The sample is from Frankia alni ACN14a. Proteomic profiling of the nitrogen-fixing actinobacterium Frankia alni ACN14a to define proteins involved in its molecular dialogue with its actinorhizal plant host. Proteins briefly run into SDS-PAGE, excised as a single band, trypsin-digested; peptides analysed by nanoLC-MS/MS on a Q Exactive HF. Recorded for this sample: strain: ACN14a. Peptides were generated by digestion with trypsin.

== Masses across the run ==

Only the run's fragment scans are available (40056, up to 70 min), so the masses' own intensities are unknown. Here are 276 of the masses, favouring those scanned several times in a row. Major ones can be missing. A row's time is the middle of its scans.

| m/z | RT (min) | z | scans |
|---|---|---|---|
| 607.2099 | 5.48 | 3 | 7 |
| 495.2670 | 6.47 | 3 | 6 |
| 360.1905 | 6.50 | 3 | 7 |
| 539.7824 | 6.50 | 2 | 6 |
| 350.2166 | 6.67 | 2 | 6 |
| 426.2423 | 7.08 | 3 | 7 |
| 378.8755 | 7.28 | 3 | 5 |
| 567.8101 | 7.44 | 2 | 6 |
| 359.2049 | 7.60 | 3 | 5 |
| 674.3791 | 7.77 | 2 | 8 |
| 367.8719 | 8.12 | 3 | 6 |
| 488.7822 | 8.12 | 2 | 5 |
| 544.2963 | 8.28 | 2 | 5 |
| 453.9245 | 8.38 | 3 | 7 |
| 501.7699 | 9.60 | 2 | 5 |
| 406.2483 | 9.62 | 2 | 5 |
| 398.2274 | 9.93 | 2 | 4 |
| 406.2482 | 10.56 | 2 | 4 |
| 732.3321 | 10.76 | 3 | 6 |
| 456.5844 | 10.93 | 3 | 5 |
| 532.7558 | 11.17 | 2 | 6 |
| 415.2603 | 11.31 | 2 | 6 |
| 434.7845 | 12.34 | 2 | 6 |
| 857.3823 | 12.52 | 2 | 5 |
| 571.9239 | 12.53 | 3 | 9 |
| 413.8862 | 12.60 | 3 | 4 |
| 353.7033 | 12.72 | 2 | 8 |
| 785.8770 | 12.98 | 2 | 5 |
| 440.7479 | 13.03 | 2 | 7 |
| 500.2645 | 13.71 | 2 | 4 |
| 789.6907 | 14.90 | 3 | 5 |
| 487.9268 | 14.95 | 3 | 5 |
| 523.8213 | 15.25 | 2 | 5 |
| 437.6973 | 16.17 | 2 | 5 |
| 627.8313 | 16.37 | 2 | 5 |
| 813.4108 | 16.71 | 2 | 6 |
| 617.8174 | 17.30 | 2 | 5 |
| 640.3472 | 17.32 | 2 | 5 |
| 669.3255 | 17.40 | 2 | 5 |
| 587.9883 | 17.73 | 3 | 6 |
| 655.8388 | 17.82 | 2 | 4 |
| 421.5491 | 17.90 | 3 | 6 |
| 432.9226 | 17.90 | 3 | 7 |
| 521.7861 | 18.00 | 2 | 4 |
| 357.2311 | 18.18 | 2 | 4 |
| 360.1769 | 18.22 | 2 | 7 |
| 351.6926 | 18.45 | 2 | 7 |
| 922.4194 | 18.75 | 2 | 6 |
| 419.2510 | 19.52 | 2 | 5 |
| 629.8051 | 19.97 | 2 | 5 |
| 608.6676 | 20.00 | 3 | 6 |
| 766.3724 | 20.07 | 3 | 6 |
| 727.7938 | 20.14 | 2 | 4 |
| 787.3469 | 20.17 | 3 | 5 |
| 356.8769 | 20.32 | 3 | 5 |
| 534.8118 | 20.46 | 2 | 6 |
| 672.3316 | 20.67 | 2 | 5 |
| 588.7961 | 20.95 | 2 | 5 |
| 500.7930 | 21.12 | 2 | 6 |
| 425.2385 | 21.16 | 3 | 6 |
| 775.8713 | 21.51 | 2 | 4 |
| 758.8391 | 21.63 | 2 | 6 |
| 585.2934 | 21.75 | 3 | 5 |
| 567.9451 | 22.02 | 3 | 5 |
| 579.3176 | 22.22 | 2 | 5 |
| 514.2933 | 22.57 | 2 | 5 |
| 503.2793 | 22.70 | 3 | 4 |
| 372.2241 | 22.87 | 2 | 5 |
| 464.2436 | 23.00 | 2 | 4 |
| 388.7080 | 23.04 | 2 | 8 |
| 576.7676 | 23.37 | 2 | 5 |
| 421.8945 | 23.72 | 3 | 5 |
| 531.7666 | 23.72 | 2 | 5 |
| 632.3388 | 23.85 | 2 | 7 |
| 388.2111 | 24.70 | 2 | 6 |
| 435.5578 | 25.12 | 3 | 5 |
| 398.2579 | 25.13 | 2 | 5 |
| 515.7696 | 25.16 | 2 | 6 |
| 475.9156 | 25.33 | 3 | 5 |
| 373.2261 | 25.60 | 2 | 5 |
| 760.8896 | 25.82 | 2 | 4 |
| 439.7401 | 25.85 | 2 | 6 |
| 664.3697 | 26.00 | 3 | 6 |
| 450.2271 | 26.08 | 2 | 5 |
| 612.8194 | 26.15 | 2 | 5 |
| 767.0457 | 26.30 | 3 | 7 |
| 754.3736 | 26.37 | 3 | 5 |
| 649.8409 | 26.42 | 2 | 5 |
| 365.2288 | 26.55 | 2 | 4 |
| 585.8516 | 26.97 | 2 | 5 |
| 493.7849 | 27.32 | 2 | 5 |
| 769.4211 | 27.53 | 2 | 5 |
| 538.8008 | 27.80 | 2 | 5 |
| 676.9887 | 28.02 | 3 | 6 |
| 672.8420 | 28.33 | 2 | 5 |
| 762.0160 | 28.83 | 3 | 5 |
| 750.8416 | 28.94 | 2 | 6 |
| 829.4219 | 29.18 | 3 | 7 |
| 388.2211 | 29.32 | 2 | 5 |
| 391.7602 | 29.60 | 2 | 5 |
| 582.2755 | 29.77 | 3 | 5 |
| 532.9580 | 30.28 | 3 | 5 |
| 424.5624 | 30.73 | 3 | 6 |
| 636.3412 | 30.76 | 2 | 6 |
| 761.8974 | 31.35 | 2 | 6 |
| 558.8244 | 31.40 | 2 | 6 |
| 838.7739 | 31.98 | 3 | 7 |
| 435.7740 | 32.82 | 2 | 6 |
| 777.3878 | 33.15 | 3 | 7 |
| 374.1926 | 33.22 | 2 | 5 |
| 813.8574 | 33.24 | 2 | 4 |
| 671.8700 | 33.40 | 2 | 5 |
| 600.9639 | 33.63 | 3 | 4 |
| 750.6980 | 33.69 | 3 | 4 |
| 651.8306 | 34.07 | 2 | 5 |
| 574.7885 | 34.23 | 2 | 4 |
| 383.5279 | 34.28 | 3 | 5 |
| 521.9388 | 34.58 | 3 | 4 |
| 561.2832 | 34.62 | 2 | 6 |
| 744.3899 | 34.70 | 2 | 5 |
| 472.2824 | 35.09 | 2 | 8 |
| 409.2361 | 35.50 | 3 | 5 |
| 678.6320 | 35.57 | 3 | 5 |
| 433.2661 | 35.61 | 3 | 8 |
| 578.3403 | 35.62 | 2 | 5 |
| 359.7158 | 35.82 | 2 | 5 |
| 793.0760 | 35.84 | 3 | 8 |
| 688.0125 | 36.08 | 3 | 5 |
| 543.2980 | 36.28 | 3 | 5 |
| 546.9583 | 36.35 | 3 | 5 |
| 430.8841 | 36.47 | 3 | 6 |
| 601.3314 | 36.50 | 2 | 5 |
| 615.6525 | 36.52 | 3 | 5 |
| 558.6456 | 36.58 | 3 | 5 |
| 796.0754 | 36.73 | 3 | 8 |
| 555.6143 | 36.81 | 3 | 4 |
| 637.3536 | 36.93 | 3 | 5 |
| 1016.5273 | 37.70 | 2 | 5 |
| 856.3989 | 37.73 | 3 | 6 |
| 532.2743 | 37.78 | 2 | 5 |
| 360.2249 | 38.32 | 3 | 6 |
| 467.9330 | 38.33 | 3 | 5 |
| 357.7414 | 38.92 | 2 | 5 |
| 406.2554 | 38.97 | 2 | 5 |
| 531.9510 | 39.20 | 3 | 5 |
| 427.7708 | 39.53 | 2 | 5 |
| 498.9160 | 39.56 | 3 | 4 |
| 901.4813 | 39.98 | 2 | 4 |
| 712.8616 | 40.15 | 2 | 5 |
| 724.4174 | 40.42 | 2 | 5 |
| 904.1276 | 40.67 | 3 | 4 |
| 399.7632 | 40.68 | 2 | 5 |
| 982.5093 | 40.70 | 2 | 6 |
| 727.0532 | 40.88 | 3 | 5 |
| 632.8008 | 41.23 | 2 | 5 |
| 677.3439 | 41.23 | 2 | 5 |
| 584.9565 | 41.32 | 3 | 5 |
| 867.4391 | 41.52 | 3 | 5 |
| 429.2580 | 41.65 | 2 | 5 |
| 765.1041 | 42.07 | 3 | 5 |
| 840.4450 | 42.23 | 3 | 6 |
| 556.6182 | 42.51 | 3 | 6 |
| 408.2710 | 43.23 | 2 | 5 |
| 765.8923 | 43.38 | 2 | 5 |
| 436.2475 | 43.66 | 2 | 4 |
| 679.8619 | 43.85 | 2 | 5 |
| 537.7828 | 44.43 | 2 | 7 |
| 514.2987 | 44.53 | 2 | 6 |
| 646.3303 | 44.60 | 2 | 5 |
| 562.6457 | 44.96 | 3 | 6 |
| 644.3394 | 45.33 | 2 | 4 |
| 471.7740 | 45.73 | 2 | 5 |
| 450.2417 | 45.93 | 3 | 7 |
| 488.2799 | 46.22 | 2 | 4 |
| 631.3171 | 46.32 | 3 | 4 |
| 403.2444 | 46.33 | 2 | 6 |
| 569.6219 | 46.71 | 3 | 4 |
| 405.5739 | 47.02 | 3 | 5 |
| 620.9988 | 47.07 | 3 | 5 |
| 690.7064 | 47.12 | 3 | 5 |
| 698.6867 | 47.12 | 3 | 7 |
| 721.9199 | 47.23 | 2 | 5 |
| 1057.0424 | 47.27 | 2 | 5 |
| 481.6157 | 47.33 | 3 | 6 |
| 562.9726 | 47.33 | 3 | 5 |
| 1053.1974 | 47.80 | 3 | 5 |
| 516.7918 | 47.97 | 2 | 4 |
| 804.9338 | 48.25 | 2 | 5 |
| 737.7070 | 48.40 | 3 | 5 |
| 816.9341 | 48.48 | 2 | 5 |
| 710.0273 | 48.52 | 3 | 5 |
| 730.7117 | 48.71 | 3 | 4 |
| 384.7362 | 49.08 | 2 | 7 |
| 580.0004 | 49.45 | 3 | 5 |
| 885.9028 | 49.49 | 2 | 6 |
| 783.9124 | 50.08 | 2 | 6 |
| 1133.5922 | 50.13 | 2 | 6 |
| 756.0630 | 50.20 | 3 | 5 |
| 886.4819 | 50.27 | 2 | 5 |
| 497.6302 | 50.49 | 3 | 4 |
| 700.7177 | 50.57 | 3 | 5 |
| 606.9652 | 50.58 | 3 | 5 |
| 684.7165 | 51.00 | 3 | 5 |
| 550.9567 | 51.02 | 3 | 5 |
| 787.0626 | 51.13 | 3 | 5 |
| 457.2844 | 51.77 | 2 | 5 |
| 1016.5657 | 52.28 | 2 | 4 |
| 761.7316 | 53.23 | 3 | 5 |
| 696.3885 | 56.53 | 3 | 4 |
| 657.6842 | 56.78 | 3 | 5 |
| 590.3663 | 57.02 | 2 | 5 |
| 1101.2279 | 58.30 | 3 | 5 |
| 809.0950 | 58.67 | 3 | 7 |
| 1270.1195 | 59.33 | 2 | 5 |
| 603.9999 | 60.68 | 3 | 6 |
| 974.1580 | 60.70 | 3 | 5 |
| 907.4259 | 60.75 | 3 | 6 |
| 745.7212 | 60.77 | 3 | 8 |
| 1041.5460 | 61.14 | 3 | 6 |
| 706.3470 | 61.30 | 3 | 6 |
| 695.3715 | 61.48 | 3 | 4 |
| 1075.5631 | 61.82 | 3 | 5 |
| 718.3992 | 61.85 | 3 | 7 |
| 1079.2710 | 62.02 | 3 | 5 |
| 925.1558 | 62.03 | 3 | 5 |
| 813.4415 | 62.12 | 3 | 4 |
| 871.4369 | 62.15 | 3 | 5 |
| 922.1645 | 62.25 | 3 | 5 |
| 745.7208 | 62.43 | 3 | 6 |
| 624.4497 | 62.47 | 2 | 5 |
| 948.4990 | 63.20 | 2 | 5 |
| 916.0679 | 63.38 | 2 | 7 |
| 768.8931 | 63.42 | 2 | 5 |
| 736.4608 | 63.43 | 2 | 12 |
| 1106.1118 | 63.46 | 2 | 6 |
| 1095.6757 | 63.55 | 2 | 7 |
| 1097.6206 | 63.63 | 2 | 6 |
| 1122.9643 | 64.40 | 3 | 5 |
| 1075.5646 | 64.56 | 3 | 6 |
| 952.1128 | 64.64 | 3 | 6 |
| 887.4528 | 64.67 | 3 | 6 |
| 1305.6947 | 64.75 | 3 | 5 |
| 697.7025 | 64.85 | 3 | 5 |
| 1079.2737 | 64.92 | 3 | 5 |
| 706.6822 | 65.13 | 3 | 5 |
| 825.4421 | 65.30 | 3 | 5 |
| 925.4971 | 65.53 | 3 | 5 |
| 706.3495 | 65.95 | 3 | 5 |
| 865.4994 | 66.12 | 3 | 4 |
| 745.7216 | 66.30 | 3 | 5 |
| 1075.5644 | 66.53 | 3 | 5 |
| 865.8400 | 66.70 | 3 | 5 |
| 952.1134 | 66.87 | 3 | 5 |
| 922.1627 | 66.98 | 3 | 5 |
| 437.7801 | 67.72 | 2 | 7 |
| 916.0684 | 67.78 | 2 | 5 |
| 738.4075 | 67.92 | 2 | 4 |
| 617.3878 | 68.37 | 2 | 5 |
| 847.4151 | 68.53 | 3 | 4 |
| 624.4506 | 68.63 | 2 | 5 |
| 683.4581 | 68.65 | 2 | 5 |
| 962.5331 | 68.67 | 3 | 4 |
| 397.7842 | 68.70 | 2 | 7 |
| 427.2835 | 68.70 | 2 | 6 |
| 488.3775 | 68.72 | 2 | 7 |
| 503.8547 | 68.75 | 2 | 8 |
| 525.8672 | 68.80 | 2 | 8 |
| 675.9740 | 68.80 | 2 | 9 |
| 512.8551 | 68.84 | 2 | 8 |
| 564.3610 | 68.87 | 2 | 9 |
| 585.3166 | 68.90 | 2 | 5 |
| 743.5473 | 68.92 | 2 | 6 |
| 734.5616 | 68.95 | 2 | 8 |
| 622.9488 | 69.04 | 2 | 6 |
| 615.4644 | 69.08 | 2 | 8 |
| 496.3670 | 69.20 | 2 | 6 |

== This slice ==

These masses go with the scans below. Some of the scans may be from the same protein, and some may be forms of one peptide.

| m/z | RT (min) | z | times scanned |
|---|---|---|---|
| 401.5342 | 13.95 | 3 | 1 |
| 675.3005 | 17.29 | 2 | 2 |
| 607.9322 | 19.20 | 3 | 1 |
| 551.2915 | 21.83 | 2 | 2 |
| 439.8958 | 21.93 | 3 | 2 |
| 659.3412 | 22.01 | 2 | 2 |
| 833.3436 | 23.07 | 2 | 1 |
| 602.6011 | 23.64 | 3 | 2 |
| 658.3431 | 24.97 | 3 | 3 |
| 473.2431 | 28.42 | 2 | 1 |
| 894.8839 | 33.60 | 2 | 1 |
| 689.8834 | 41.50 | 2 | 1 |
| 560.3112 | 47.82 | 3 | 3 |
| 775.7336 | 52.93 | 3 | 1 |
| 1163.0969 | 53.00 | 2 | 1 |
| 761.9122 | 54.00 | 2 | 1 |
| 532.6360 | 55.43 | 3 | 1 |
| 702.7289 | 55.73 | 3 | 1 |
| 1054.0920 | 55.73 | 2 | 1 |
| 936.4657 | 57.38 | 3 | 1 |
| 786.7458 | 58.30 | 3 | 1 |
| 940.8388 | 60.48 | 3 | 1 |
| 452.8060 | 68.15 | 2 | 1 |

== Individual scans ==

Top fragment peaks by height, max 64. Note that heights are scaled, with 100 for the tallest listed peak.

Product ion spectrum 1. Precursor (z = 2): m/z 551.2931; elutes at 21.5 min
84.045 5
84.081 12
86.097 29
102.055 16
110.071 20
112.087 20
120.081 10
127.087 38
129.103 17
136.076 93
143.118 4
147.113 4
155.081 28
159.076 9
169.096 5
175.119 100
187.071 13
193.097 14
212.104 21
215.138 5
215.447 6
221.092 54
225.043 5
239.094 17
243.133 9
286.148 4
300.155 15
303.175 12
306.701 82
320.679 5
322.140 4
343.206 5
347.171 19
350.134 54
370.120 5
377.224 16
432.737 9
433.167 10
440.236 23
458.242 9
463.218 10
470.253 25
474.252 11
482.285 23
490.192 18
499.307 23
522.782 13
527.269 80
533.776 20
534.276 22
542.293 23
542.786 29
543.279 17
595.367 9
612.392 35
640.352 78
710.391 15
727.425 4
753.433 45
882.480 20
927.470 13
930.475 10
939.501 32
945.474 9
Assignments: y1 = 175.119, y4 = 499.307, y5 = 612.392, y5++ = 306.701, y6 = 727.425, y8++ = 474.252, y9++ = 522.782, b2 = 155.081, b3 = 212.104, b5 = 490.192, b9 = 927.470, y4-NH3 = 482.285, y5-NH3 = 595.367, y6-NH3 = 710.391, y8-NH3 = 930.475, a2 = 127.087, prec-H2O++ = 542.293, prec-NH3++ = 542.786, int(PA) = 169.096, int(GY-CO) = 193.097, int(GY) = 221.092, imm. L/I = 86.097, imm. R-NH3 = 112.087, imm. Y = 136.076
Proposed sequence: GPGYDLPARR - confident, 99%

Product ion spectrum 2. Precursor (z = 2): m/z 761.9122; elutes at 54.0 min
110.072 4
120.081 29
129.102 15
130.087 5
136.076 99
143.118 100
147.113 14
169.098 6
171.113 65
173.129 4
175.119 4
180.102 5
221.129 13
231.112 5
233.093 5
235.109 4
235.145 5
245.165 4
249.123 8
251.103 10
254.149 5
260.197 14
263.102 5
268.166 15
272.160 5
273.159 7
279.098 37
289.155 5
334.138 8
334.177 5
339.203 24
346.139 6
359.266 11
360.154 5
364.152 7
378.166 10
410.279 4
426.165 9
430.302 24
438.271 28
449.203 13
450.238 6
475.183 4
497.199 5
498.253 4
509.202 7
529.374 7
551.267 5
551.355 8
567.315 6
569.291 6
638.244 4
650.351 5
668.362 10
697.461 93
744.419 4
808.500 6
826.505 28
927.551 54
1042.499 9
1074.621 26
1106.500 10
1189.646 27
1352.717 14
Assignments: y1 = 147.113, y2 = 260.197, y3 = 359.266, y4 = 430.302, y5 = 529.374, y7 = 697.461, y8 = 826.505, y9 = 927.551, y10 = 1074.621, y11 = 1189.646, y12 = 1352.717, b2 = 171.113, b3 = 334.177, b4 = 449.203, y1-H2O = 129.102, y1-NH3 = 130.087, y8-H2O = 808.500, a2 = 143.118, int(PA) = 169.098, int(FT-CO) = 221.129, int(FT-H2O) = 231.112, int(DF-CO) = 235.109, int(FT) = 249.123, int(YD-CO) = 251.103, int(DF) = 263.102, int(PAV) = 268.166, int(YD) = 279.098, int(PAVA) = 339.203, int(DFT-H2O) = 346.139, int(DFT) = 364.152, int(VYD) = 378.166, int(YDF) = 426.165, int(PAVAV) = 438.271, int(PAVAVI) = 551.355, imm. F = 120.081, imm. Y = 136.076
Proposed sequence: AVYDFTEPAVAVIK - confident, 99%

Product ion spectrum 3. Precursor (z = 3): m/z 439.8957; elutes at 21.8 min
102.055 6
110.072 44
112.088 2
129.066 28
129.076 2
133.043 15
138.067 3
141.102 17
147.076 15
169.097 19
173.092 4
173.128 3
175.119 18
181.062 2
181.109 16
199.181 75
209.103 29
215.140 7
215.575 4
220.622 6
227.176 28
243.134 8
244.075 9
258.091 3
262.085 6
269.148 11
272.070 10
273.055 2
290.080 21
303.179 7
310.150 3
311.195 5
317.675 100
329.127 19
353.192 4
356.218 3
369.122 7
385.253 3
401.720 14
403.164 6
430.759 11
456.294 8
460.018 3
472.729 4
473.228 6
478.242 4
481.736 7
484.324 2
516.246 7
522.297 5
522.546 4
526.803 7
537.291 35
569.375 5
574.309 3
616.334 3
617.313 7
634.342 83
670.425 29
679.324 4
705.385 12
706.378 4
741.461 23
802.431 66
Assignments: y1 = 175.119, y2 = 303.179, y3++ = 220.622, y4 = 537.291, y4++ = 269.148, y5 = 634.342, y5++ = 317.675, y6 = 705.385, y6++ = 353.192, y7 = 802.431, y7++ = 401.720, y8++ = 481.736, b2 = 227.176, b3 = 356.218, b4 = 516.246, y5-NH3 = 617.313, a2 = 199.181, int(PA-CO) = 141.102, int(PA) = 169.097, int(LE-CO) = 215.140, int(LE) = 243.134, int(C[Carbamidomethyl]P) = 258.091, int(EC[Carbamidomethyl]-CO) = 262.085, int(EC[Carbamidomethyl]-H2O) = 272.070, int(EC[Carbamidomethyl]) = 290.080, int(C[Carbamidomethyl]PA) = 329.127, int(LEC[Carbamidomethyl]) = 403.164, imm. E = 102.055, imm. H = 110.072, imm. R-NH3 = 112.088, imm. C(cam) = 133.043
Proposed sequence: LLEC[Carbamidomethyl]PAPPHQR - confident, 99%

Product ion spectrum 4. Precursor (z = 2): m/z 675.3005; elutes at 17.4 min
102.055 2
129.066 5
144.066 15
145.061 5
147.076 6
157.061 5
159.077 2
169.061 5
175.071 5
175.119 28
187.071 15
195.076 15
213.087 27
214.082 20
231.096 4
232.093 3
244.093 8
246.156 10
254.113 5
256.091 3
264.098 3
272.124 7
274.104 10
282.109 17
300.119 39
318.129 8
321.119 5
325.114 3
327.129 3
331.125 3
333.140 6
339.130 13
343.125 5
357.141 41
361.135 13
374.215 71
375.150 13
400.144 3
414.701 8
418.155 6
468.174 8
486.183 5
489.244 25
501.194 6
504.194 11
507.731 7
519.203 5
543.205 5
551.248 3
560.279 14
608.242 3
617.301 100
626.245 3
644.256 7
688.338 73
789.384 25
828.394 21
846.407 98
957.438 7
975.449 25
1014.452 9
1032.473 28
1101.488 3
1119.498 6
Assignments: y1 = 175.119, y2 = 246.156, y4 = 374.215, y5 = 489.244, y6 = 560.279, y7 = 617.301, y8 = 688.338, y9 = 789.384, y10 = 846.407, y11 = 975.449, y12 = 1032.473, y13 = 1119.498, b1 = 144.066, b2 = 231.096, b3 = 318.129, b4 = 375.150, b5 = 504.194, y10-H2O = 828.394, y10-H2O++ = 414.701, y11-H2O = 957.438, y12-H2O = 1014.452, y12-H2O++ = 507.731, y13-H2O = 1101.488, y13-H2O++ = 551.248, b2-H2O = 213.087, b3-H2O = 300.119, b4-H2O = 357.141, b5-H2O = 486.183, b6-H2O = 543.205, b7-H2O = 644.256, int(AG) = 129.066, int(SG) = 145.061, int(SS-CO) = 147.076, int(SS-H2O) = 157.061, int(GT) = 159.077, int(GE-H2O) = 169.061, int(SS) = 175.071, int(GE) = 187.071, int(SSG-H2O) = 214.082, int(SSG) = 232.093, int(GEG) = 244.093, int(SGE-H2O) = 256.091, int(SGE) = 274.104, int(SGEG) = 331.125, int(SSGE) = 361.135, imm. E = 102.055
Proposed sequence: [Acetyl]-TSSGEGTAGADGAAR - confident, 99%

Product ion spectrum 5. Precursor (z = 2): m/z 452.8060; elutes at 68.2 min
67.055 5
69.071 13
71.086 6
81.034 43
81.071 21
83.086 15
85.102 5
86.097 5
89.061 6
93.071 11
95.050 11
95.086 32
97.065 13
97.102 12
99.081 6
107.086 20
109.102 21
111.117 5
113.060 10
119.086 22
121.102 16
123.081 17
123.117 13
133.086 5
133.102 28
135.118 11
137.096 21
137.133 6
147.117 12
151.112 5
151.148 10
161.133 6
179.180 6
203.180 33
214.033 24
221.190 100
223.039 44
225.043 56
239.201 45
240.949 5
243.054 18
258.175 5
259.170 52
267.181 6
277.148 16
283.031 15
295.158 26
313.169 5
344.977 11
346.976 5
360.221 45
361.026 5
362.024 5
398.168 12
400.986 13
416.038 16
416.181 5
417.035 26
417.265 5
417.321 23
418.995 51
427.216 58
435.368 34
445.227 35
Assignments: none
Proposed sequence: unknown

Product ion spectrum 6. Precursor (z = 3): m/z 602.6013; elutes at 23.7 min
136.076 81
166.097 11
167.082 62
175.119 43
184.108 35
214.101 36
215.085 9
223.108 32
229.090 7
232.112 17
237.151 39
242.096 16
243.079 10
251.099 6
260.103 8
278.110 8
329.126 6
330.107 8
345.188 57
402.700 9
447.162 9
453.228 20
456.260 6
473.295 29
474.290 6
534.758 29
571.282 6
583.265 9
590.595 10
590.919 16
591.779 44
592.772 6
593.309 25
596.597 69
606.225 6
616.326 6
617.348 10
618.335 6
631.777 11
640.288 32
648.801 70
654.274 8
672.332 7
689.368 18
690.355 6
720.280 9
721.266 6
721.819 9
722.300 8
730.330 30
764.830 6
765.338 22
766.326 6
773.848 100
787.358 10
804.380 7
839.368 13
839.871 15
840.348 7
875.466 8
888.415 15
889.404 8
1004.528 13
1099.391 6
Assignments: y1 = 175.119, y4 = 473.295, y4++ = 237.151, y6 = 689.368, y6++ = 345.188, y7++ = 402.700, y8++ = 453.228, y9++ = 534.758, y10++ = 591.779, y11++ = 648.801, y12++ = 730.330, y13++ = 773.848, y14++ = 839.368, y8-NH3 = 888.415, y10-NH3++ = 583.265, y11-NH3++ = 640.288, y12-NH3++ = 721.819, y13-NH3++ = 765.338, b2-H2O = 242.096, b2-NH3 = 243.079, b3-H2O = 329.126, b6-H2O = 720.280, b6-NH3 = 721.266, a2 = 232.112, prec-H2O+++ = 596.597, imm. Y = 136.076, y14++ 13C = 839.871
Proposed sequence: QMSYNNYTDTDAARR - confident, 99%

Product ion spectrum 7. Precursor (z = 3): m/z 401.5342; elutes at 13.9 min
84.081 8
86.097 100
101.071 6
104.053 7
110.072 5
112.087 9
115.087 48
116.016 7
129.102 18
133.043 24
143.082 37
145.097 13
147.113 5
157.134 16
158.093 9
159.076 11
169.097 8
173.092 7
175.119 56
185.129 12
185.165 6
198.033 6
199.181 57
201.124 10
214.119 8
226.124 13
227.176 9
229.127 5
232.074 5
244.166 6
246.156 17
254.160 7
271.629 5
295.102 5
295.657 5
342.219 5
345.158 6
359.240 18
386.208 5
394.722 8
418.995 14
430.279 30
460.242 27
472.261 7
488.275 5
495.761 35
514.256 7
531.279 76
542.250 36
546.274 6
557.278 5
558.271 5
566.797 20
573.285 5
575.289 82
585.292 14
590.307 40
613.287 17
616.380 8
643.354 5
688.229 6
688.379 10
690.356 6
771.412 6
Assignments: y1 = 175.119, y2 = 246.156, y3 = 359.240, y4 = 430.279, y5 = 590.307, y5++ = 295.657, b2 = 254.160, b5 = 542.250, b5++ = 271.629, b6 = 613.287, y1-NH3 = 158.093, y2-NH3 = 229.127, y5-NH3 = 573.285, a5 = 514.256, a6 = 585.292, int(C[Carbamidomethyl]AL) = 345.158, imm. L/I = 86.097, imm. R-NH3 = 112.087, imm. C(cam) = 133.043
Proposed sequence: RPAC[Carbamidomethyl]GAC[Carbamidomethyl]ALAR - confident, 99%

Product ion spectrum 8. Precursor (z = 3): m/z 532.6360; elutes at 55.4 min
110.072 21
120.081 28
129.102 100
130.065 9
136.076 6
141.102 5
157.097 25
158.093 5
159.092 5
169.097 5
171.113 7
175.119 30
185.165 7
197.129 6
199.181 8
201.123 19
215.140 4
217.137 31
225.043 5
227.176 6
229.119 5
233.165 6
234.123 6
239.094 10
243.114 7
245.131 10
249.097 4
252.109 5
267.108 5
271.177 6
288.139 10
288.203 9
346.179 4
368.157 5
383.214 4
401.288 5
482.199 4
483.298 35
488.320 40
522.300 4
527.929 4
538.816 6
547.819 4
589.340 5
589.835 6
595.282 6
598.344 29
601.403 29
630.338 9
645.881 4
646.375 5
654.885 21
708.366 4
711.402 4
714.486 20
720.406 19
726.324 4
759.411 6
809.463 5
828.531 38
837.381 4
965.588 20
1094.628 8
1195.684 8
Assignments: y1 = 175.119, y2 = 288.203, y3 = 401.288, y4 = 488.320, y5 = 601.403, y6 = 714.486, y7 = 828.531, y8 = 965.588, y8++ = 483.298, y9 = 1094.628, y9++ = 547.819, y10 = 1195.684, y10++ = 598.344, y11++ = 654.885, y12++ = 720.406, b2 = 157.097, b3 = 288.139, y1-NH3 = 158.093, y2-NH3 = 271.177, y9-H2O++ = 538.816, y10-H2O++ = 589.340, y10-NH3++ = 589.835, y11-H2O++ = 645.881, y11-NH3++ = 646.375, b4-H2O = 383.214, a2 = 129.102, int(LT-H2O) = 197.129, int(LL-CO) = 199.181, int(LS) = 201.123, int(LT) = 215.140, int(ML-CO) = 217.137, int(LL) = 227.176, int(ML) = 245.131, int(EH-H2O) = 249.097, int(HN) = 252.109, int(EH) = 267.108, int(MLT) = 346.179, int(TEH) = 368.157, int(TEHN) = 482.199, imm. H = 110.072
Proposed sequence: GVMLTEHNLLSLLR - confident, 99%

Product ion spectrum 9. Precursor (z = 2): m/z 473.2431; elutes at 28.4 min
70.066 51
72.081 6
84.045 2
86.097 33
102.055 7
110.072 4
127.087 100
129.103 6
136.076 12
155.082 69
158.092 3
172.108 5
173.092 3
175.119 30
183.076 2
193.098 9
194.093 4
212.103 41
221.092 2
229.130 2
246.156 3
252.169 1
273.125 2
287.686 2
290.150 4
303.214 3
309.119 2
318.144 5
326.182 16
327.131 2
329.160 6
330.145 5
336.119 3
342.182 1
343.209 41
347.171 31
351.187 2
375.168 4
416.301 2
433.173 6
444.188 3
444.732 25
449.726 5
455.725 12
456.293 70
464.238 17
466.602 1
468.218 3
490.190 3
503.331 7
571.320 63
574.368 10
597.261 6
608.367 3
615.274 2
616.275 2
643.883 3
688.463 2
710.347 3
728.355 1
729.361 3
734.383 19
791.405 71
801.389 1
Relative to scan 1, the neutral mass is about 156.10 Da lighter. Recurring here: scan 1's b2, b3, b5 and y1. Moved by the same mass, divided by the ion's charge: scan 1's y4 to 343.209 (y3 here), y5 to 456.293 (y4 here), y6 to 571.320 (y5 here), y9++ to 444.732 (y8++ here).
Assignments: y1 = 175.119, y2 = 246.156, y3 = 343.209, y4 = 456.293, y5 = 571.320, y6 = 734.383, y7 = 791.405, y8++ = 444.732, b2 = 155.082, b3 = 212.103, b4 = 375.168, b5 = 490.190, y1-NH3 = 158.092, y2-NH3 = 229.130, y3-NH3 = 326.182, b3-H2O = 194.093, a2 = 127.087, a4 = 347.171, prec-H2O++ = 464.238, int(GY-CO) = 193.098, int(GY) = 221.092, int(PGY) = 318.144, int(GYD) = 336.119, int(PGYD) = 433.173, imm. P = 70.066, imm. L/I = 86.097, imm. Y = 136.076
Proposed sequence: GPGYDLPAR - confident, 99%
Likely interfering peptide: EAEREILASIKR, 3+, precursor 472.27. Ions: y2 = 303.214, y3 = 416.301, y4 = 503.331, y5 = 574.368, b5 = 615.274, b6 = 728.355

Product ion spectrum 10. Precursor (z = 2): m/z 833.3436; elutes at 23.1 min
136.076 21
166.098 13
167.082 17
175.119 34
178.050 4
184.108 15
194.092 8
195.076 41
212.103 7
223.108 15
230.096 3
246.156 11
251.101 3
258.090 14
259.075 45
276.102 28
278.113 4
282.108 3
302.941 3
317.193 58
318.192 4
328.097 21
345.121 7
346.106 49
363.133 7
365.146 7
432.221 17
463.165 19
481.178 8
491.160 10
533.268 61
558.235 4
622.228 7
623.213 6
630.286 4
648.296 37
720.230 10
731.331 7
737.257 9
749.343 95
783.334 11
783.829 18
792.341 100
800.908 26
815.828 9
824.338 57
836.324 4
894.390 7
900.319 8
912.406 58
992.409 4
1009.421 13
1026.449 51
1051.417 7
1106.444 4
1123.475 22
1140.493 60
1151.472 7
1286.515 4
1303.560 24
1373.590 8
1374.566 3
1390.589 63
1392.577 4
Assignments: y1 = 175.119, y2 = 246.156, y3 = 317.193, y4 = 432.221, y5 = 533.268, y6 = 648.296, y7 = 749.343, y8 = 912.406, y9 = 1026.449, y10 = 1140.493, y11 = 1303.560, y12 = 1390.589, b2 = 276.102, b3 = 363.133, y6-H2O = 630.286, y7-H2O = 731.331, y8-H2O = 894.390, y9-NH3 = 1009.421, y10-NH3 = 1123.475, b2-CH4SO = 212.103, b2-H2O = 258.090, b2-NH3 = 259.075, b3-H2O = 345.121, b3-NH3 = 346.106, b5-H2O = 622.228, b5-NH3 = 623.213, b6-NH3 = 737.257, b7-NH3 = 900.319, prec-H2O++ = 824.338, int(SY-CO) = 223.108, int(SY) = 251.101, int(YN) = 278.113, int(SYN) = 365.146, imm. Y = 136.076
Proposed sequence: QM[Oxidation]SYNNYTDTDAAR - confident, 99%

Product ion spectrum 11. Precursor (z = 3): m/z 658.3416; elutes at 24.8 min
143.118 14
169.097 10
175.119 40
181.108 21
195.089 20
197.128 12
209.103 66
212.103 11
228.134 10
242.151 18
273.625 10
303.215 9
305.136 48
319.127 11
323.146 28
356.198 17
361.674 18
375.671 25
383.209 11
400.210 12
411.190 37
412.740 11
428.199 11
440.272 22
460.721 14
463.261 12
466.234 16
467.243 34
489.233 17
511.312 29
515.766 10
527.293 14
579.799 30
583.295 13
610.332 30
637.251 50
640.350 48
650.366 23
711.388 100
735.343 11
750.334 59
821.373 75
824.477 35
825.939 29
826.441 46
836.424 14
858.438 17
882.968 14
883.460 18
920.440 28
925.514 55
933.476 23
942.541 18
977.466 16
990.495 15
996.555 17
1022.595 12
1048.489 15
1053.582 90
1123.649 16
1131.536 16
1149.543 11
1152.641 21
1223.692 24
Assignments: y2 = 303.215, y3 = 440.272, y4 = 511.312, y5 = 640.350, y6 = 711.388, y6++ = 356.198, y7 = 824.477, y7++ = 412.740, y8 = 925.514, y8++ = 463.261, y9 = 996.555, y10 = 1053.582, y10++ = 527.293, y11 = 1152.641, y12 = 1223.692, y16++ = 825.939, y17++ = 882.968, b2 = 209.103, b3 = 323.146, b6 = 637.251, b6++ = 319.127, b7 = 750.334, b7++ = 375.671, b8 = 821.373, b8++ = 411.190, b9 = 920.440, b9++ = 460.721, b10 = 977.466, b10++ = 489.233, b11 = 1048.489, b12 = 1149.543, b3-H2O = 305.136, b12-H2O = 1131.536, a2 = 181.108, int(NP) = 212.103, int(AVG) = 228.134, int(GIA) = 242.151, int(PC[Carbamidomethyl]GI) = 428.199, y16++ 13C = 826.441
Proposed sequence: HANPC[Carbamidomethyl]GIAVGATIAEAHRK - confident, 99%
Likely interfering peptide: GTPAGPPEPPGSPR, 2+, precursor 658.83. Ions: y1 = 175.119, y6 = 610.332, y8 = 836.424, y9 = 933.476, y10 = 990.495

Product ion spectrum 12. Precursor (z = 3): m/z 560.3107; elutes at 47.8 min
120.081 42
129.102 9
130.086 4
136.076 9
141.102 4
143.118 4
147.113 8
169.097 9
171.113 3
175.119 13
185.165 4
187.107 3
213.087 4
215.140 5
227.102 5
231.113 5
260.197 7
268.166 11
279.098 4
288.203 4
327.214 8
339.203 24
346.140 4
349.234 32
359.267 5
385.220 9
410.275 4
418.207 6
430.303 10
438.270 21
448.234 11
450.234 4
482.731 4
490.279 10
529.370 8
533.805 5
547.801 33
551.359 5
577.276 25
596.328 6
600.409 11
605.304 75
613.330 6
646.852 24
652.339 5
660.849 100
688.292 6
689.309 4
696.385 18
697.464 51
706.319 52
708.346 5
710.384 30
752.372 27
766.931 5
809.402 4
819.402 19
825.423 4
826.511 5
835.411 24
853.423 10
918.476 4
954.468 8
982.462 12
Compared with scan 2, this peptide measures about 156.10 Da heavier. Shared peaks include scan 2's y1, y2, y3, y4, y5, y7 and y8. Shifted by that mass: that scan's b2 to 327.214 (b3 here), b3 to 490.279 (b4 here), b4 to 605.304 (b5 here).
Assignments: y1 = 147.113, y2 = 260.197, y3 = 359.267, y4 = 430.303, y5 = 529.370, y6 = 600.409, y7 = 697.464, y7++ = 349.234, y8 = 826.511, b3 = 327.214, b4 = 490.279, b5 = 605.304, b6 = 752.372, b7 = 853.423, b8 = 982.462, y1-H2O = 129.102, y1-NH3 = 130.086, b7-H2O = 835.411, b7-H2O++ = 418.207, b8-H2O++ = 482.731, a7 = 825.423, a8 = 954.468, int(PA-CO) = 141.102, int(AV-CO) = 143.118, int(PA) = 169.097, int(AV) = 171.113, int(EP) = 227.102, int(PAV) = 268.166, int(YD) = 279.098, int(PAVA) = 339.203, int(PAVAV) = 438.270, int(PAVAVI) = 551.359, imm. F = 120.081, imm. Y = 136.076
Proposed sequence: RAVYDFTEPAVAVIK - confident, 99%

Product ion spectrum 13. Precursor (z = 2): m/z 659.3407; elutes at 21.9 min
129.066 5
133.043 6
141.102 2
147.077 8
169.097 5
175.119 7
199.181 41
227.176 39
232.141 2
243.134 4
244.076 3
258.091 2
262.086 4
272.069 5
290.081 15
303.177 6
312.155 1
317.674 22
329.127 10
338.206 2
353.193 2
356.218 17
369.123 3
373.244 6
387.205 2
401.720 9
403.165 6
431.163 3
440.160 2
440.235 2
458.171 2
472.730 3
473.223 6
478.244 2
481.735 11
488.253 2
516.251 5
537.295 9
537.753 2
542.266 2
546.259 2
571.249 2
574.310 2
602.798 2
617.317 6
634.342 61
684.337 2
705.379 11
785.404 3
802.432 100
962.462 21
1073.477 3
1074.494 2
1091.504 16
Same neutral mass as scan 3, in a different charge state and at about the same time. Recurring here: scan 3's y4, y5, y5++, y6, y6++, y7, y7++ and y8++.
Assignments: y1 = 175.119, y2 = 303.177, y3 = 440.235, y4 = 537.295, y5 = 634.342, y5++ = 317.674, y6 = 705.379, y6++ = 353.193, y7 = 802.432, y7++ = 401.720, y8 = 962.462, y8++ = 481.735, y9 = 1091.504, y9++ = 546.259, y10++ = 602.798, b2 = 227.176, b3 = 356.218, b4 = 516.251, b6 = 684.337, y5-NH3 = 617.317, y7-NH3 = 785.404, y8-NH3++ = 473.223, b3-H2O = 338.206, a2 = 199.181, a4 = 488.253, int(PA-CO) = 141.102, int(PA) = 169.097, int(LE) = 243.134, int(C[Carbamidomethyl]P) = 258.091, int(EC[Carbamidomethyl]-CO) = 262.086, int(EC[Carbamidomethyl]-H2O) = 272.069, int(EC[Carbamidomethyl]) = 290.081, int(C[Carbamidomethyl]PA) = 329.127, int(LEC[Carbamidomethyl]) = 403.165, int(EC[Carbamidomethyl]PA) = 458.171, imm. C(cam) = 133.043
Proposed sequence: LLEC[Carbamidomethyl]PAPPHQR - confident, 99%

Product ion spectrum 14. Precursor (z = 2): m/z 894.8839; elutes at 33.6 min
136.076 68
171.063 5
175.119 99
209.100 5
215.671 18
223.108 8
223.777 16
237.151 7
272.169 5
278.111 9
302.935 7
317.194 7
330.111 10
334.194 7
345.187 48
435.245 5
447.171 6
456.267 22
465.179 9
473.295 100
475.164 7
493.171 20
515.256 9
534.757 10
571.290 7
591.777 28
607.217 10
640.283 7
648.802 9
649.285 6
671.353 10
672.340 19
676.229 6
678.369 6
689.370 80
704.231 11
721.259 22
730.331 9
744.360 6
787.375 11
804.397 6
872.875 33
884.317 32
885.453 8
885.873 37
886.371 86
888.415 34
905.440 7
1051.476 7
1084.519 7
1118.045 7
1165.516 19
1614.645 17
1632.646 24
Compared with scan 6, this peptide measures about 17.03 Da lighter. Shared peaks include scan 6's y1, y4, y6, y9++, y10++, y11++ and y12++.
Assignments: y1 = 175.119, y4 = 473.295, y6 = 689.370, y7 = 804.397, y8 = 905.440, y9++ = 534.757, y10++ = 591.777, y11++ = 648.802, y12++ = 730.331, b3 = 330.111, b4 = 493.171, b5 = 607.217, b6 = 721.259, b7 = 884.317, b14 = 1614.645, y4-NH3 = 456.267, y5-NH3 = 571.290, y6-H2O = 671.353, y6-NH3 = 672.340, y7-NH3 = 787.375, y8-NH3 = 888.415, y9-NH3 = 1051.476, y10-NH3 = 1165.516, y11-NH3++ = 640.283, b4-H2O = 475.164, b6-NH3 = 704.231, a4 = 465.179, prec-H2O++ = 885.873, prec-NH3++ = 886.371, int(YN) = 278.111, imm. Y = 136.076
Proposed sequence: [Gln->pyro-Glu]-QMSYNNYTDTDAARR - confident, 99%

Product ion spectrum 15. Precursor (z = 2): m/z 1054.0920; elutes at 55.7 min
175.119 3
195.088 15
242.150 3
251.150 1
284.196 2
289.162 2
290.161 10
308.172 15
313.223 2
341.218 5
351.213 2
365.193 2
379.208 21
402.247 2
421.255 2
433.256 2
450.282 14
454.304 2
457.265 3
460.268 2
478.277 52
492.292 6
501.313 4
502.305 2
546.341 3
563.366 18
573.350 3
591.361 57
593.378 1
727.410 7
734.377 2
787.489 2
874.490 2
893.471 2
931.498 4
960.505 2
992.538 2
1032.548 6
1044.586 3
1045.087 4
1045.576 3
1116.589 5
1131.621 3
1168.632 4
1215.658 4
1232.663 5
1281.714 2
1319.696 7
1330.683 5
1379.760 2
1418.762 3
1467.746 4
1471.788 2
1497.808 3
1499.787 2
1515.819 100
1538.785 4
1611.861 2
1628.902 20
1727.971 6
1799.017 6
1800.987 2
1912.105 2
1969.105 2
Assignments: y1 = 175.119, y3 = 289.162, y4 = 402.247, y5 = 501.313, y7 = 727.410, y9 = 931.498, y10 = 1032.548, y11 = 1131.621, y12 = 1232.663, y13 = 1319.696, y14 = 1418.762, y15 = 1515.819, y16 = 1628.902, y17 = 1727.971, y18 = 1799.017, y19 = 1912.105, y20 = 1969.105, b2 = 195.088, b3 = 308.172, b4 = 379.208, b5 = 478.277, b6 = 591.361, b8 = 787.489, b14 = 1379.760, y15-H2O = 1497.808, y16-NH3 = 1611.861, b3-H2O = 290.161, b5-H2O = 460.268, b6-H2O = 573.350, a4 = 351.213, a5 = 450.282, a6 = 563.366, prec-H2O++ = 1044.586, int(GLA) = 242.150, int(LAV) = 284.196, int(GLAV) = 341.218, prec-H2O++ 13C = 1045.087
Proposed sequence: HGLAVIPVSTVTGFPEVLGGR as its M+1 isotope - confident, 99%

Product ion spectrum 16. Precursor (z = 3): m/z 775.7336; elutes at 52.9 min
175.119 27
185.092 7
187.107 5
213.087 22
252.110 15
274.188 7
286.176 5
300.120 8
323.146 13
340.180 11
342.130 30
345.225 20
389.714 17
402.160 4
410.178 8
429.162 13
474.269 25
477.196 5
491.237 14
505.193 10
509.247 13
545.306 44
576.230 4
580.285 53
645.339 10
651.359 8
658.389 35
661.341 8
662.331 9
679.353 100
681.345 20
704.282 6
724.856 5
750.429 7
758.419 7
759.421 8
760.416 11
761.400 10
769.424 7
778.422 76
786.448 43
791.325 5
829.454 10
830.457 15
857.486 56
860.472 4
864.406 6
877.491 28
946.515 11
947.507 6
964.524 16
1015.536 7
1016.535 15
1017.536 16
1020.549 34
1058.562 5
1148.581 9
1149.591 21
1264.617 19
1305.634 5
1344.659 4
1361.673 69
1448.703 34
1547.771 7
Assignments: y1 = 175.119, y2 = 274.188, y3 = 345.225, y4 = 474.269, y5 = 545.306, y6 = 658.389, y7 = 786.448, y8 = 857.486, y9 = 1020.549, y10 = 1149.591, y11 = 1264.617, y12 = 1361.673, y12++ = 681.345, y13 = 1448.703, y13++ = 724.856, y14 = 1547.771, b2 = 252.110, b3 = 323.146, b4 = 410.178, b5 = 509.247, b6 = 580.285, b7 = 679.353, b7++ = 340.180, b8 = 778.422, b8++ = 389.714, b9 = 877.491, b10 = 964.524, b13 = 1305.634, y7-NH3 = 769.424, b5-H2O = 491.237, b7-H2O = 661.341, b7-NH3 = 662.331, b8-H2O = 760.416, b8-NH3 = 761.400, b10-H2O = 946.515, a7 = 651.359, a8 = 750.429, int(SP) = 185.092, int(SV) = 187.107, int(PD) = 213.087, int(VVS) = 286.176, int(SPD) = 300.120, int(PDE) = 342.130, int(SPDE) = 429.162, int(PDEY) = 505.193, int(PDEYA) = 576.230
Proposed sequence: NHASVAVVVSPDEYAQLAEAVR - confident, 99%
Likely interfering peptide: TGDQMWALGDQLGR, 2+, precursor 774.37. Ions: b4 = 402.160, y7 = 758.419, y8 = 829.454, y9 = 1015.536

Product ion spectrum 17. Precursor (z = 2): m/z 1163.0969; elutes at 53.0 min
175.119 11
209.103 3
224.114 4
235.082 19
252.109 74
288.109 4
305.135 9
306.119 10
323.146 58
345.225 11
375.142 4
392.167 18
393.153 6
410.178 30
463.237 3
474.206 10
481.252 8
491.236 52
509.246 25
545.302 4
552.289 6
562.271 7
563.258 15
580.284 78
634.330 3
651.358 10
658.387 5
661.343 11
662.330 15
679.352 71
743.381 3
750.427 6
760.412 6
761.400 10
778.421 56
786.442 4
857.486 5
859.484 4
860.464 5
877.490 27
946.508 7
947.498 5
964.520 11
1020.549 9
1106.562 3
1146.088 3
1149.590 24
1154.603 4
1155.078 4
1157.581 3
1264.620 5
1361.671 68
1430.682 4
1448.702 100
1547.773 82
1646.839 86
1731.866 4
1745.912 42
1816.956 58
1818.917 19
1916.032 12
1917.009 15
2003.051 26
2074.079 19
The same neutral mass as scan 16, at another charge and at about the same time. Recurring here: that scan's y7, y8, y9, y10, y11, y12, y13 and y14.
Assignments: y1 = 175.119, y3 = 345.225, y5 = 545.302, y6 = 658.387, y7 = 786.442, y8 = 857.486, y9 = 1020.549, y10 = 1149.590, y11 = 1264.620, y12 = 1361.671, y13 = 1448.702, y14 = 1547.773, y15 = 1646.839, y16 = 1745.912, y17 = 1816.956, y19 = 2003.051, y20 = 2074.079, b2 = 252.109, b3 = 323.146, b4 = 410.178, b5 = 509.246, b6 = 580.284, b7 = 679.352, b8 = 778.421, b9 = 877.490, b10 = 964.520, y13-H2O = 1430.682, b2-NH3 = 235.082, b3-H2O = 305.135, b3-NH3 = 306.119, b4-H2O = 392.167, b4-NH3 = 393.153, b5-H2O = 491.236, b6-H2O = 562.271, b6-NH3 = 563.258, b7-H2O = 661.343, b7-NH3 = 662.330, b8-H2O = 760.412, b8-NH3 = 761.400, b9-H2O = 859.484, b9-NH3 = 860.464, b10-H2O = 946.508, b10-NH3 = 947.498, a2 = 224.114, a5 = 481.252, a6 = 552.289, a7 = 651.358, a8 = 750.427, int(HA) = 209.103
Proposed sequence: NHASVAVVVSPDEYAQLAEAVR - confident, 99%

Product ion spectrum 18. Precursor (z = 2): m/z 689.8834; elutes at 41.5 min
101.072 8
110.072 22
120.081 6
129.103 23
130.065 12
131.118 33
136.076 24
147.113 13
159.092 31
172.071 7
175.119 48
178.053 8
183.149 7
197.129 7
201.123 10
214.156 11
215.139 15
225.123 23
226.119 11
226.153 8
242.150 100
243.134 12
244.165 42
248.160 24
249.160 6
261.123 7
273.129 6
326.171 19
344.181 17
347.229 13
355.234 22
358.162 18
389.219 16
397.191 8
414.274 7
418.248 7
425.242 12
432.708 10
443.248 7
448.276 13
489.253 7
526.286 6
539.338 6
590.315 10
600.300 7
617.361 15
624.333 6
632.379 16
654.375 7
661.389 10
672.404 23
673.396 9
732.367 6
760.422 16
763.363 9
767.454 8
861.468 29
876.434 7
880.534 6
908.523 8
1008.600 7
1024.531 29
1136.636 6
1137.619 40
Assignments: y1 = 147.113, y2 = 244.165, y4 = 414.274, y7 = 673.396, y8 = 760.422, y9 = 861.468, y10 = 1024.531, y11 = 1137.619, b2 = 242.150, b3 = 355.234, y1-H2O = 129.103, y2-H2O = 226.153, y12-H2O++ = 624.333, b2-NH3 = 225.123, a2 = 214.156, imm. Q = 101.072, imm. Y = 136.076
Proposed sequence: IQLYTSGTTGLPK - confident, 99%

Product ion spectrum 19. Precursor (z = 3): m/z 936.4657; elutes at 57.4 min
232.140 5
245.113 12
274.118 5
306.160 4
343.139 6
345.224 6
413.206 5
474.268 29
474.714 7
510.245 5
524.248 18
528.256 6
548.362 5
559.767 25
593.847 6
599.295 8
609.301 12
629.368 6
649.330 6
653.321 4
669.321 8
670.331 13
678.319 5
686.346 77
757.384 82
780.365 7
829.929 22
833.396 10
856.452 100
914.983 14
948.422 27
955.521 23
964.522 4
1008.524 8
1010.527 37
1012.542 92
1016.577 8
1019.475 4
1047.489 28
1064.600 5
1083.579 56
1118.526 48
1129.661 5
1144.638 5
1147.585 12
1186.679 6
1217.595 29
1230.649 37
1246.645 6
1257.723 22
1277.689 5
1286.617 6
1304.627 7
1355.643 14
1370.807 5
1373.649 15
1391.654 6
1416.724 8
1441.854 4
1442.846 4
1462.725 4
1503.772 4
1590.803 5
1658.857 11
Assignments: y3 = 345.224, y4 = 474.268, y6 = 686.346, y7 = 757.384, y8 = 856.452, y9 = 955.521, y10 = 1012.542, y11 = 1083.579, y12 = 1230.649, y13 = 1416.724, y14 = 1503.772, y15 = 1590.803, b5 = 528.256, b6 = 599.295, b7 = 670.331, b8 = 833.396, b9 = 948.422, b9++ = 474.714, b10 = 1047.489, b10++ = 524.248, b11 = 1118.526, b11++ = 559.767, b12 = 1217.595, b12++ = 609.301, b13 = 1304.627, b14 = 1391.654, y6-NH3 = 669.321, b5-H2O = 510.245, b13-H2O = 1286.617, b14-H2O = 1373.649, b15-H2O++ = 780.365, int(SW) = 274.118
Proposed sequence: AFAHTAAYDVAVSSWFAGVVAPDEVAR - confident, 99%

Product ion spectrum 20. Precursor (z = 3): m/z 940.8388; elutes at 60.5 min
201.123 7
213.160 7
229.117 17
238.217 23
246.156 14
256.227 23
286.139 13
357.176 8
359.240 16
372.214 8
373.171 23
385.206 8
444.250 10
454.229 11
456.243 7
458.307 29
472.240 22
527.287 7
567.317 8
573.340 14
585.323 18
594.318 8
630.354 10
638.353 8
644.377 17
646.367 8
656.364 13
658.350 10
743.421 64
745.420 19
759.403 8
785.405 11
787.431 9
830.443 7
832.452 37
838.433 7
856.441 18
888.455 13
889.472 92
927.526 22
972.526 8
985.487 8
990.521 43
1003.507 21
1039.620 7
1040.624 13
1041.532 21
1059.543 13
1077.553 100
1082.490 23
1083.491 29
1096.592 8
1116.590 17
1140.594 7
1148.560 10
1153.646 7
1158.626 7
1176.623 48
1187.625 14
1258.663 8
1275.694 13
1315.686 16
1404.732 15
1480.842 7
Assignments: y2 = 246.156, y3 = 359.240, y4 = 458.307, y5 = 573.340, y6 = 644.377, y7 = 745.420, y8 = 832.452, y9 = 889.472, y10 = 990.521, y11 = 1077.553, y12 = 1176.623, y13 = 1275.694, y13++ = 638.353, y14 = 1404.732, b4 = 373.171, b5 = 472.240, b6 = 585.323, b7 = 656.364, b8 = 785.405, b9 = 856.441, b10 = 1003.507, b11 = 1116.590, b12 = 1187.625, b13 = 1258.663, b14 = 1315.686, y11-H2O = 1059.543, b5-H2O = 454.229, b6-H2O = 567.317, b9-H2O = 838.433, int(LD-CO) = 201.123, int(VL) = 213.160, int(LD) = 229.117, int(GLD) = 286.139, int(AGVE) = 357.176, int(GLDV) = 385.206
Proposed sequence: SGLDVLAEAFLAAGVEVVSTGSTADVLAR as its M+2 isotope - confident, 99%

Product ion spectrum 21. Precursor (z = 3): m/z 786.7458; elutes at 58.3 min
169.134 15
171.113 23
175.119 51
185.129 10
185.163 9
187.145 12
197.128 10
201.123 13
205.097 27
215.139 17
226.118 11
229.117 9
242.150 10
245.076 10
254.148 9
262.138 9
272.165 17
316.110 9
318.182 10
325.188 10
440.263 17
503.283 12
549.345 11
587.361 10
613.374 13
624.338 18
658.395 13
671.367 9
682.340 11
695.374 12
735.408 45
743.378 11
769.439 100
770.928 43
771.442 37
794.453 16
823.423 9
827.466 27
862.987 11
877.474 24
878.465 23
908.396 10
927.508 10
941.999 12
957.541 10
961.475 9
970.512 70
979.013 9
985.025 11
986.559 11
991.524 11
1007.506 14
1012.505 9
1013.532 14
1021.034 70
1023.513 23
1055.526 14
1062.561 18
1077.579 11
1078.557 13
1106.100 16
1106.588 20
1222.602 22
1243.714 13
Assignments: y1 = 175.119, y5 = 587.361, y6 = 658.395, y9 = 957.541, y14++ = 769.439, y16++ = 877.474, y17++ = 941.999, y18++ = 970.512, y19++ = 1021.034, y20++ = 1077.579, y21++ = 1106.100, b2 = 205.097, b3 = 318.182, int(LAG) = 242.150
Proposed sequence: FGLTGETDPVRVEADLAGLIER - confident, 99%

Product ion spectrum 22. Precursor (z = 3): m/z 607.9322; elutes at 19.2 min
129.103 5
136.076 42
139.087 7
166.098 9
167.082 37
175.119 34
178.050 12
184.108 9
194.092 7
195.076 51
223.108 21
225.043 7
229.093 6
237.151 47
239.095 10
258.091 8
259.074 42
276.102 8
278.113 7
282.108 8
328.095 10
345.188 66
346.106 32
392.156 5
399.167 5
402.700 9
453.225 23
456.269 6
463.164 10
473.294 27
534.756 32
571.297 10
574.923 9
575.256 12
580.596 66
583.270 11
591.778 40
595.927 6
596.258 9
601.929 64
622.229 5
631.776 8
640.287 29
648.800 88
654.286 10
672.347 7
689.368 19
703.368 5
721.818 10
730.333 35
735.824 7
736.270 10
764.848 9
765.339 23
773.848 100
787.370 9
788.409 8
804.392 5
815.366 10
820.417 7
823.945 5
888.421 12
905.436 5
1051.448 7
Against scan 6, this peptide measures about 15.99 Da heavier. The peaks in common include scan 6's y6++, y7++, y8++, y9++, y10++, y11++, y12++ and y13++.
Assignments: y1 = 175.119, y4 = 473.294, y4++ = 237.151, y6 = 689.368, y6++ = 345.188, y7 = 804.392, y7++ = 402.700, y8 = 905.436, y8++ = 453.225, y9++ = 534.756, y10++ = 591.778, y11++ = 648.800, y12++ = 730.333, y13++ = 773.848, b2 = 276.102, y4-NH3 = 456.269, y5-NH3 = 571.297, y6-NH3 = 672.347, y7-NH3 = 787.370, y8-NH3 = 888.421, y10-NH3++ = 583.270, y11-NH3++ = 640.287, y12-NH3++ = 721.818, y13-H2O++ = 764.848, y13-NH3++ = 765.339, b2-H2O = 258.091, b2-NH3 = 259.074, b3-NH3 = 346.106, b5-H2O = 622.229, b6-H2O = 736.270, prec-H2O+++ = 601.929, int(NN) = 229.093, int(YN) = 278.113, int(YNN) = 392.156, imm. Y = 136.076
Proposed sequence: QM[Oxidation]SYNNYTDTDAARR - confident, 99%

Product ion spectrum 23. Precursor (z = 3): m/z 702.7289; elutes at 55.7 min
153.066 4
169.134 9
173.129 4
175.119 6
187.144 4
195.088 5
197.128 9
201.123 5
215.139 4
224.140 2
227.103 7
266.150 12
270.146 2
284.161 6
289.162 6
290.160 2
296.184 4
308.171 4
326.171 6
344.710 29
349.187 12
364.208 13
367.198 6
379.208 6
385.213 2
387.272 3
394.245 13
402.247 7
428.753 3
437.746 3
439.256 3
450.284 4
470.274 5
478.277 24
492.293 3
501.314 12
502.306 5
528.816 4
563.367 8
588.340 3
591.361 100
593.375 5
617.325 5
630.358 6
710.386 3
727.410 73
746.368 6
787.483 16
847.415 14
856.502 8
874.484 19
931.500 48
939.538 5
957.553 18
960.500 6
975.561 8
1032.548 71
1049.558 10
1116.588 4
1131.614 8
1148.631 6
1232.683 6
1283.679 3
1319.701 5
Assignments: y1 = 175.119, y3 = 289.162, y4 = 402.247, y5 = 501.314, y6 = 630.358, y7 = 727.410, y7++ = 364.208, y8 = 874.484, y8++ = 437.746, y9 = 931.500, y10 = 1032.548, y11 = 1131.614, y13 = 1319.701, b2 = 195.088, b3 = 308.171, b4 = 379.208, b5 = 478.277, b6 = 591.361, b6++ = 296.184, b7++ = 344.710, b8 = 787.483, b8++ = 394.245, b10 = 975.561, b12++ = 588.340, y7-NH3 = 710.386, b3-H2O = 290.160, b9-H2O = 856.502, b9-H2O++ = 428.753, b10-H2O = 957.553, b11-H2O++ = 528.816, a5 = 450.284, a6 = 563.367, int(PV-CO) = 169.134, int(TV-CO) = 173.129, int(PV) = 197.128, int(TV) = 201.123, int(PE) = 227.103, int(PVS-H2O) = 266.150, int(PVS) = 284.161, int(PEV) = 326.171, int(PEVL) = 439.256
Proposed sequence: HGLAVIPVSTVTGFPEVLGGR - confident, 99%
Likely interfering peptide: LTLEIAHDVGVLTEDDIVR, 3+, precursor 703.38. Ions: b2 = 215.139, y3 = 387.272, y5 = 617.325, y6 = 746.368, y7 = 847.415, y8 = 960.500, b10 = 1049.558, y10 = 1116.588, b11 = 1148.631

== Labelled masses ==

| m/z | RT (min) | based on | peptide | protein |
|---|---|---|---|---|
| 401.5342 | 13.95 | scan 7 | RPAC[Carbamidomethyl]GAC[Carbamidomethyl]ALAR | nth |
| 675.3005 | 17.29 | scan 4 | [Acetyl]-TSSGEGTAGADGAAR | purH |
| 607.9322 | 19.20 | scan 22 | QM[Oxidation]SYNNYTDTDAARR | purH |
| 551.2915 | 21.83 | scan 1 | GPGYDLPARR | purH |
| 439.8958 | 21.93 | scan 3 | LLEC[Carbamidomethyl]PAPPHQR | purH |
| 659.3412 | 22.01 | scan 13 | LLEC[Carbamidomethyl]PAPPHQR | purH |
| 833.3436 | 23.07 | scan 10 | QM[Oxidation]SYNNYTDTDAAR | purH |
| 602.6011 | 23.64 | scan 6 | QMSYNNYTDTDAARR | purH |
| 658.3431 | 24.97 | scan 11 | HANPC[Carbamidomethyl]GIAVGATIAEAHRK | purH |
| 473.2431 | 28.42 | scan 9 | GPGYDLPAR | purH |
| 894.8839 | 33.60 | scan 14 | [Gln->pyro-Glu]-QMSYNNYTDTDAARR | purH |
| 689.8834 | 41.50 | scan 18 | IQLYTSGTTGLPK | Long-chain-fatty-acid CoA ligase (Q0RL74) |
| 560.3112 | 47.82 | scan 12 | RAVYDFTEPAVAVIK | purH |
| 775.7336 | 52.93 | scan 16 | NHASVAVVVSPDEYAQLAEAVR | purH |
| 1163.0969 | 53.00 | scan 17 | NHASVAVVVSPDEYAQLAEAVR | purH |
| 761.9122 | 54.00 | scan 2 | AVYDFTEPAVAVIK | purH |
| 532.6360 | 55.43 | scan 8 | GVMLTEHNLLSLLR | Long-chain-fatty-acid CoA ligase (Q0RL74) |
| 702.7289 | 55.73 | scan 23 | HGLAVIPVSTVTGFPEVLGGR | purH |
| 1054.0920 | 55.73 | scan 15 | HGLAVIPVSTVTGFPEVLGGR as its M+1 isotope | purH |
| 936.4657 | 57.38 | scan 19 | AFAHTAAYDVAVSSWFAGVVAPDEVAR | purH |
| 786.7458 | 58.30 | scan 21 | FGLTGETDPVRVEADLAGLIER | nth |
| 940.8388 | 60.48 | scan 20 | SGLDVLAEAFLAAGVEVVSTGSTADVLAR as its M+2 isotope | purH |
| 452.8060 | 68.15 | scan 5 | unassigned | - |

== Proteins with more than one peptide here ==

- Scans 1, 2, 3, 4, 6, 9, 10, 11, 12, 13, 14, 15, 16, 17, 19, 20, 22 and 23: 13 peptides of Bifunctional purine biosynthesis protein PurH (purH, Q0RRJ4). These scans cover residues 2-16, 42-91, 165-196, 202-228, 280-327 and 384-394 of its 548 residues.
- Scans 7 and 21: 2 peptides of Endonuclease III (nth, Q0RBK3). These scans cover residues 175-196 and 218-228 of its 258 residues.
- Scans 8 and 18: 2 peptides of Long-chain-fatty-acid CoA ligase (FRAAL3087, Q0RL74). These scans cover residues 175-201 of its 566 residues.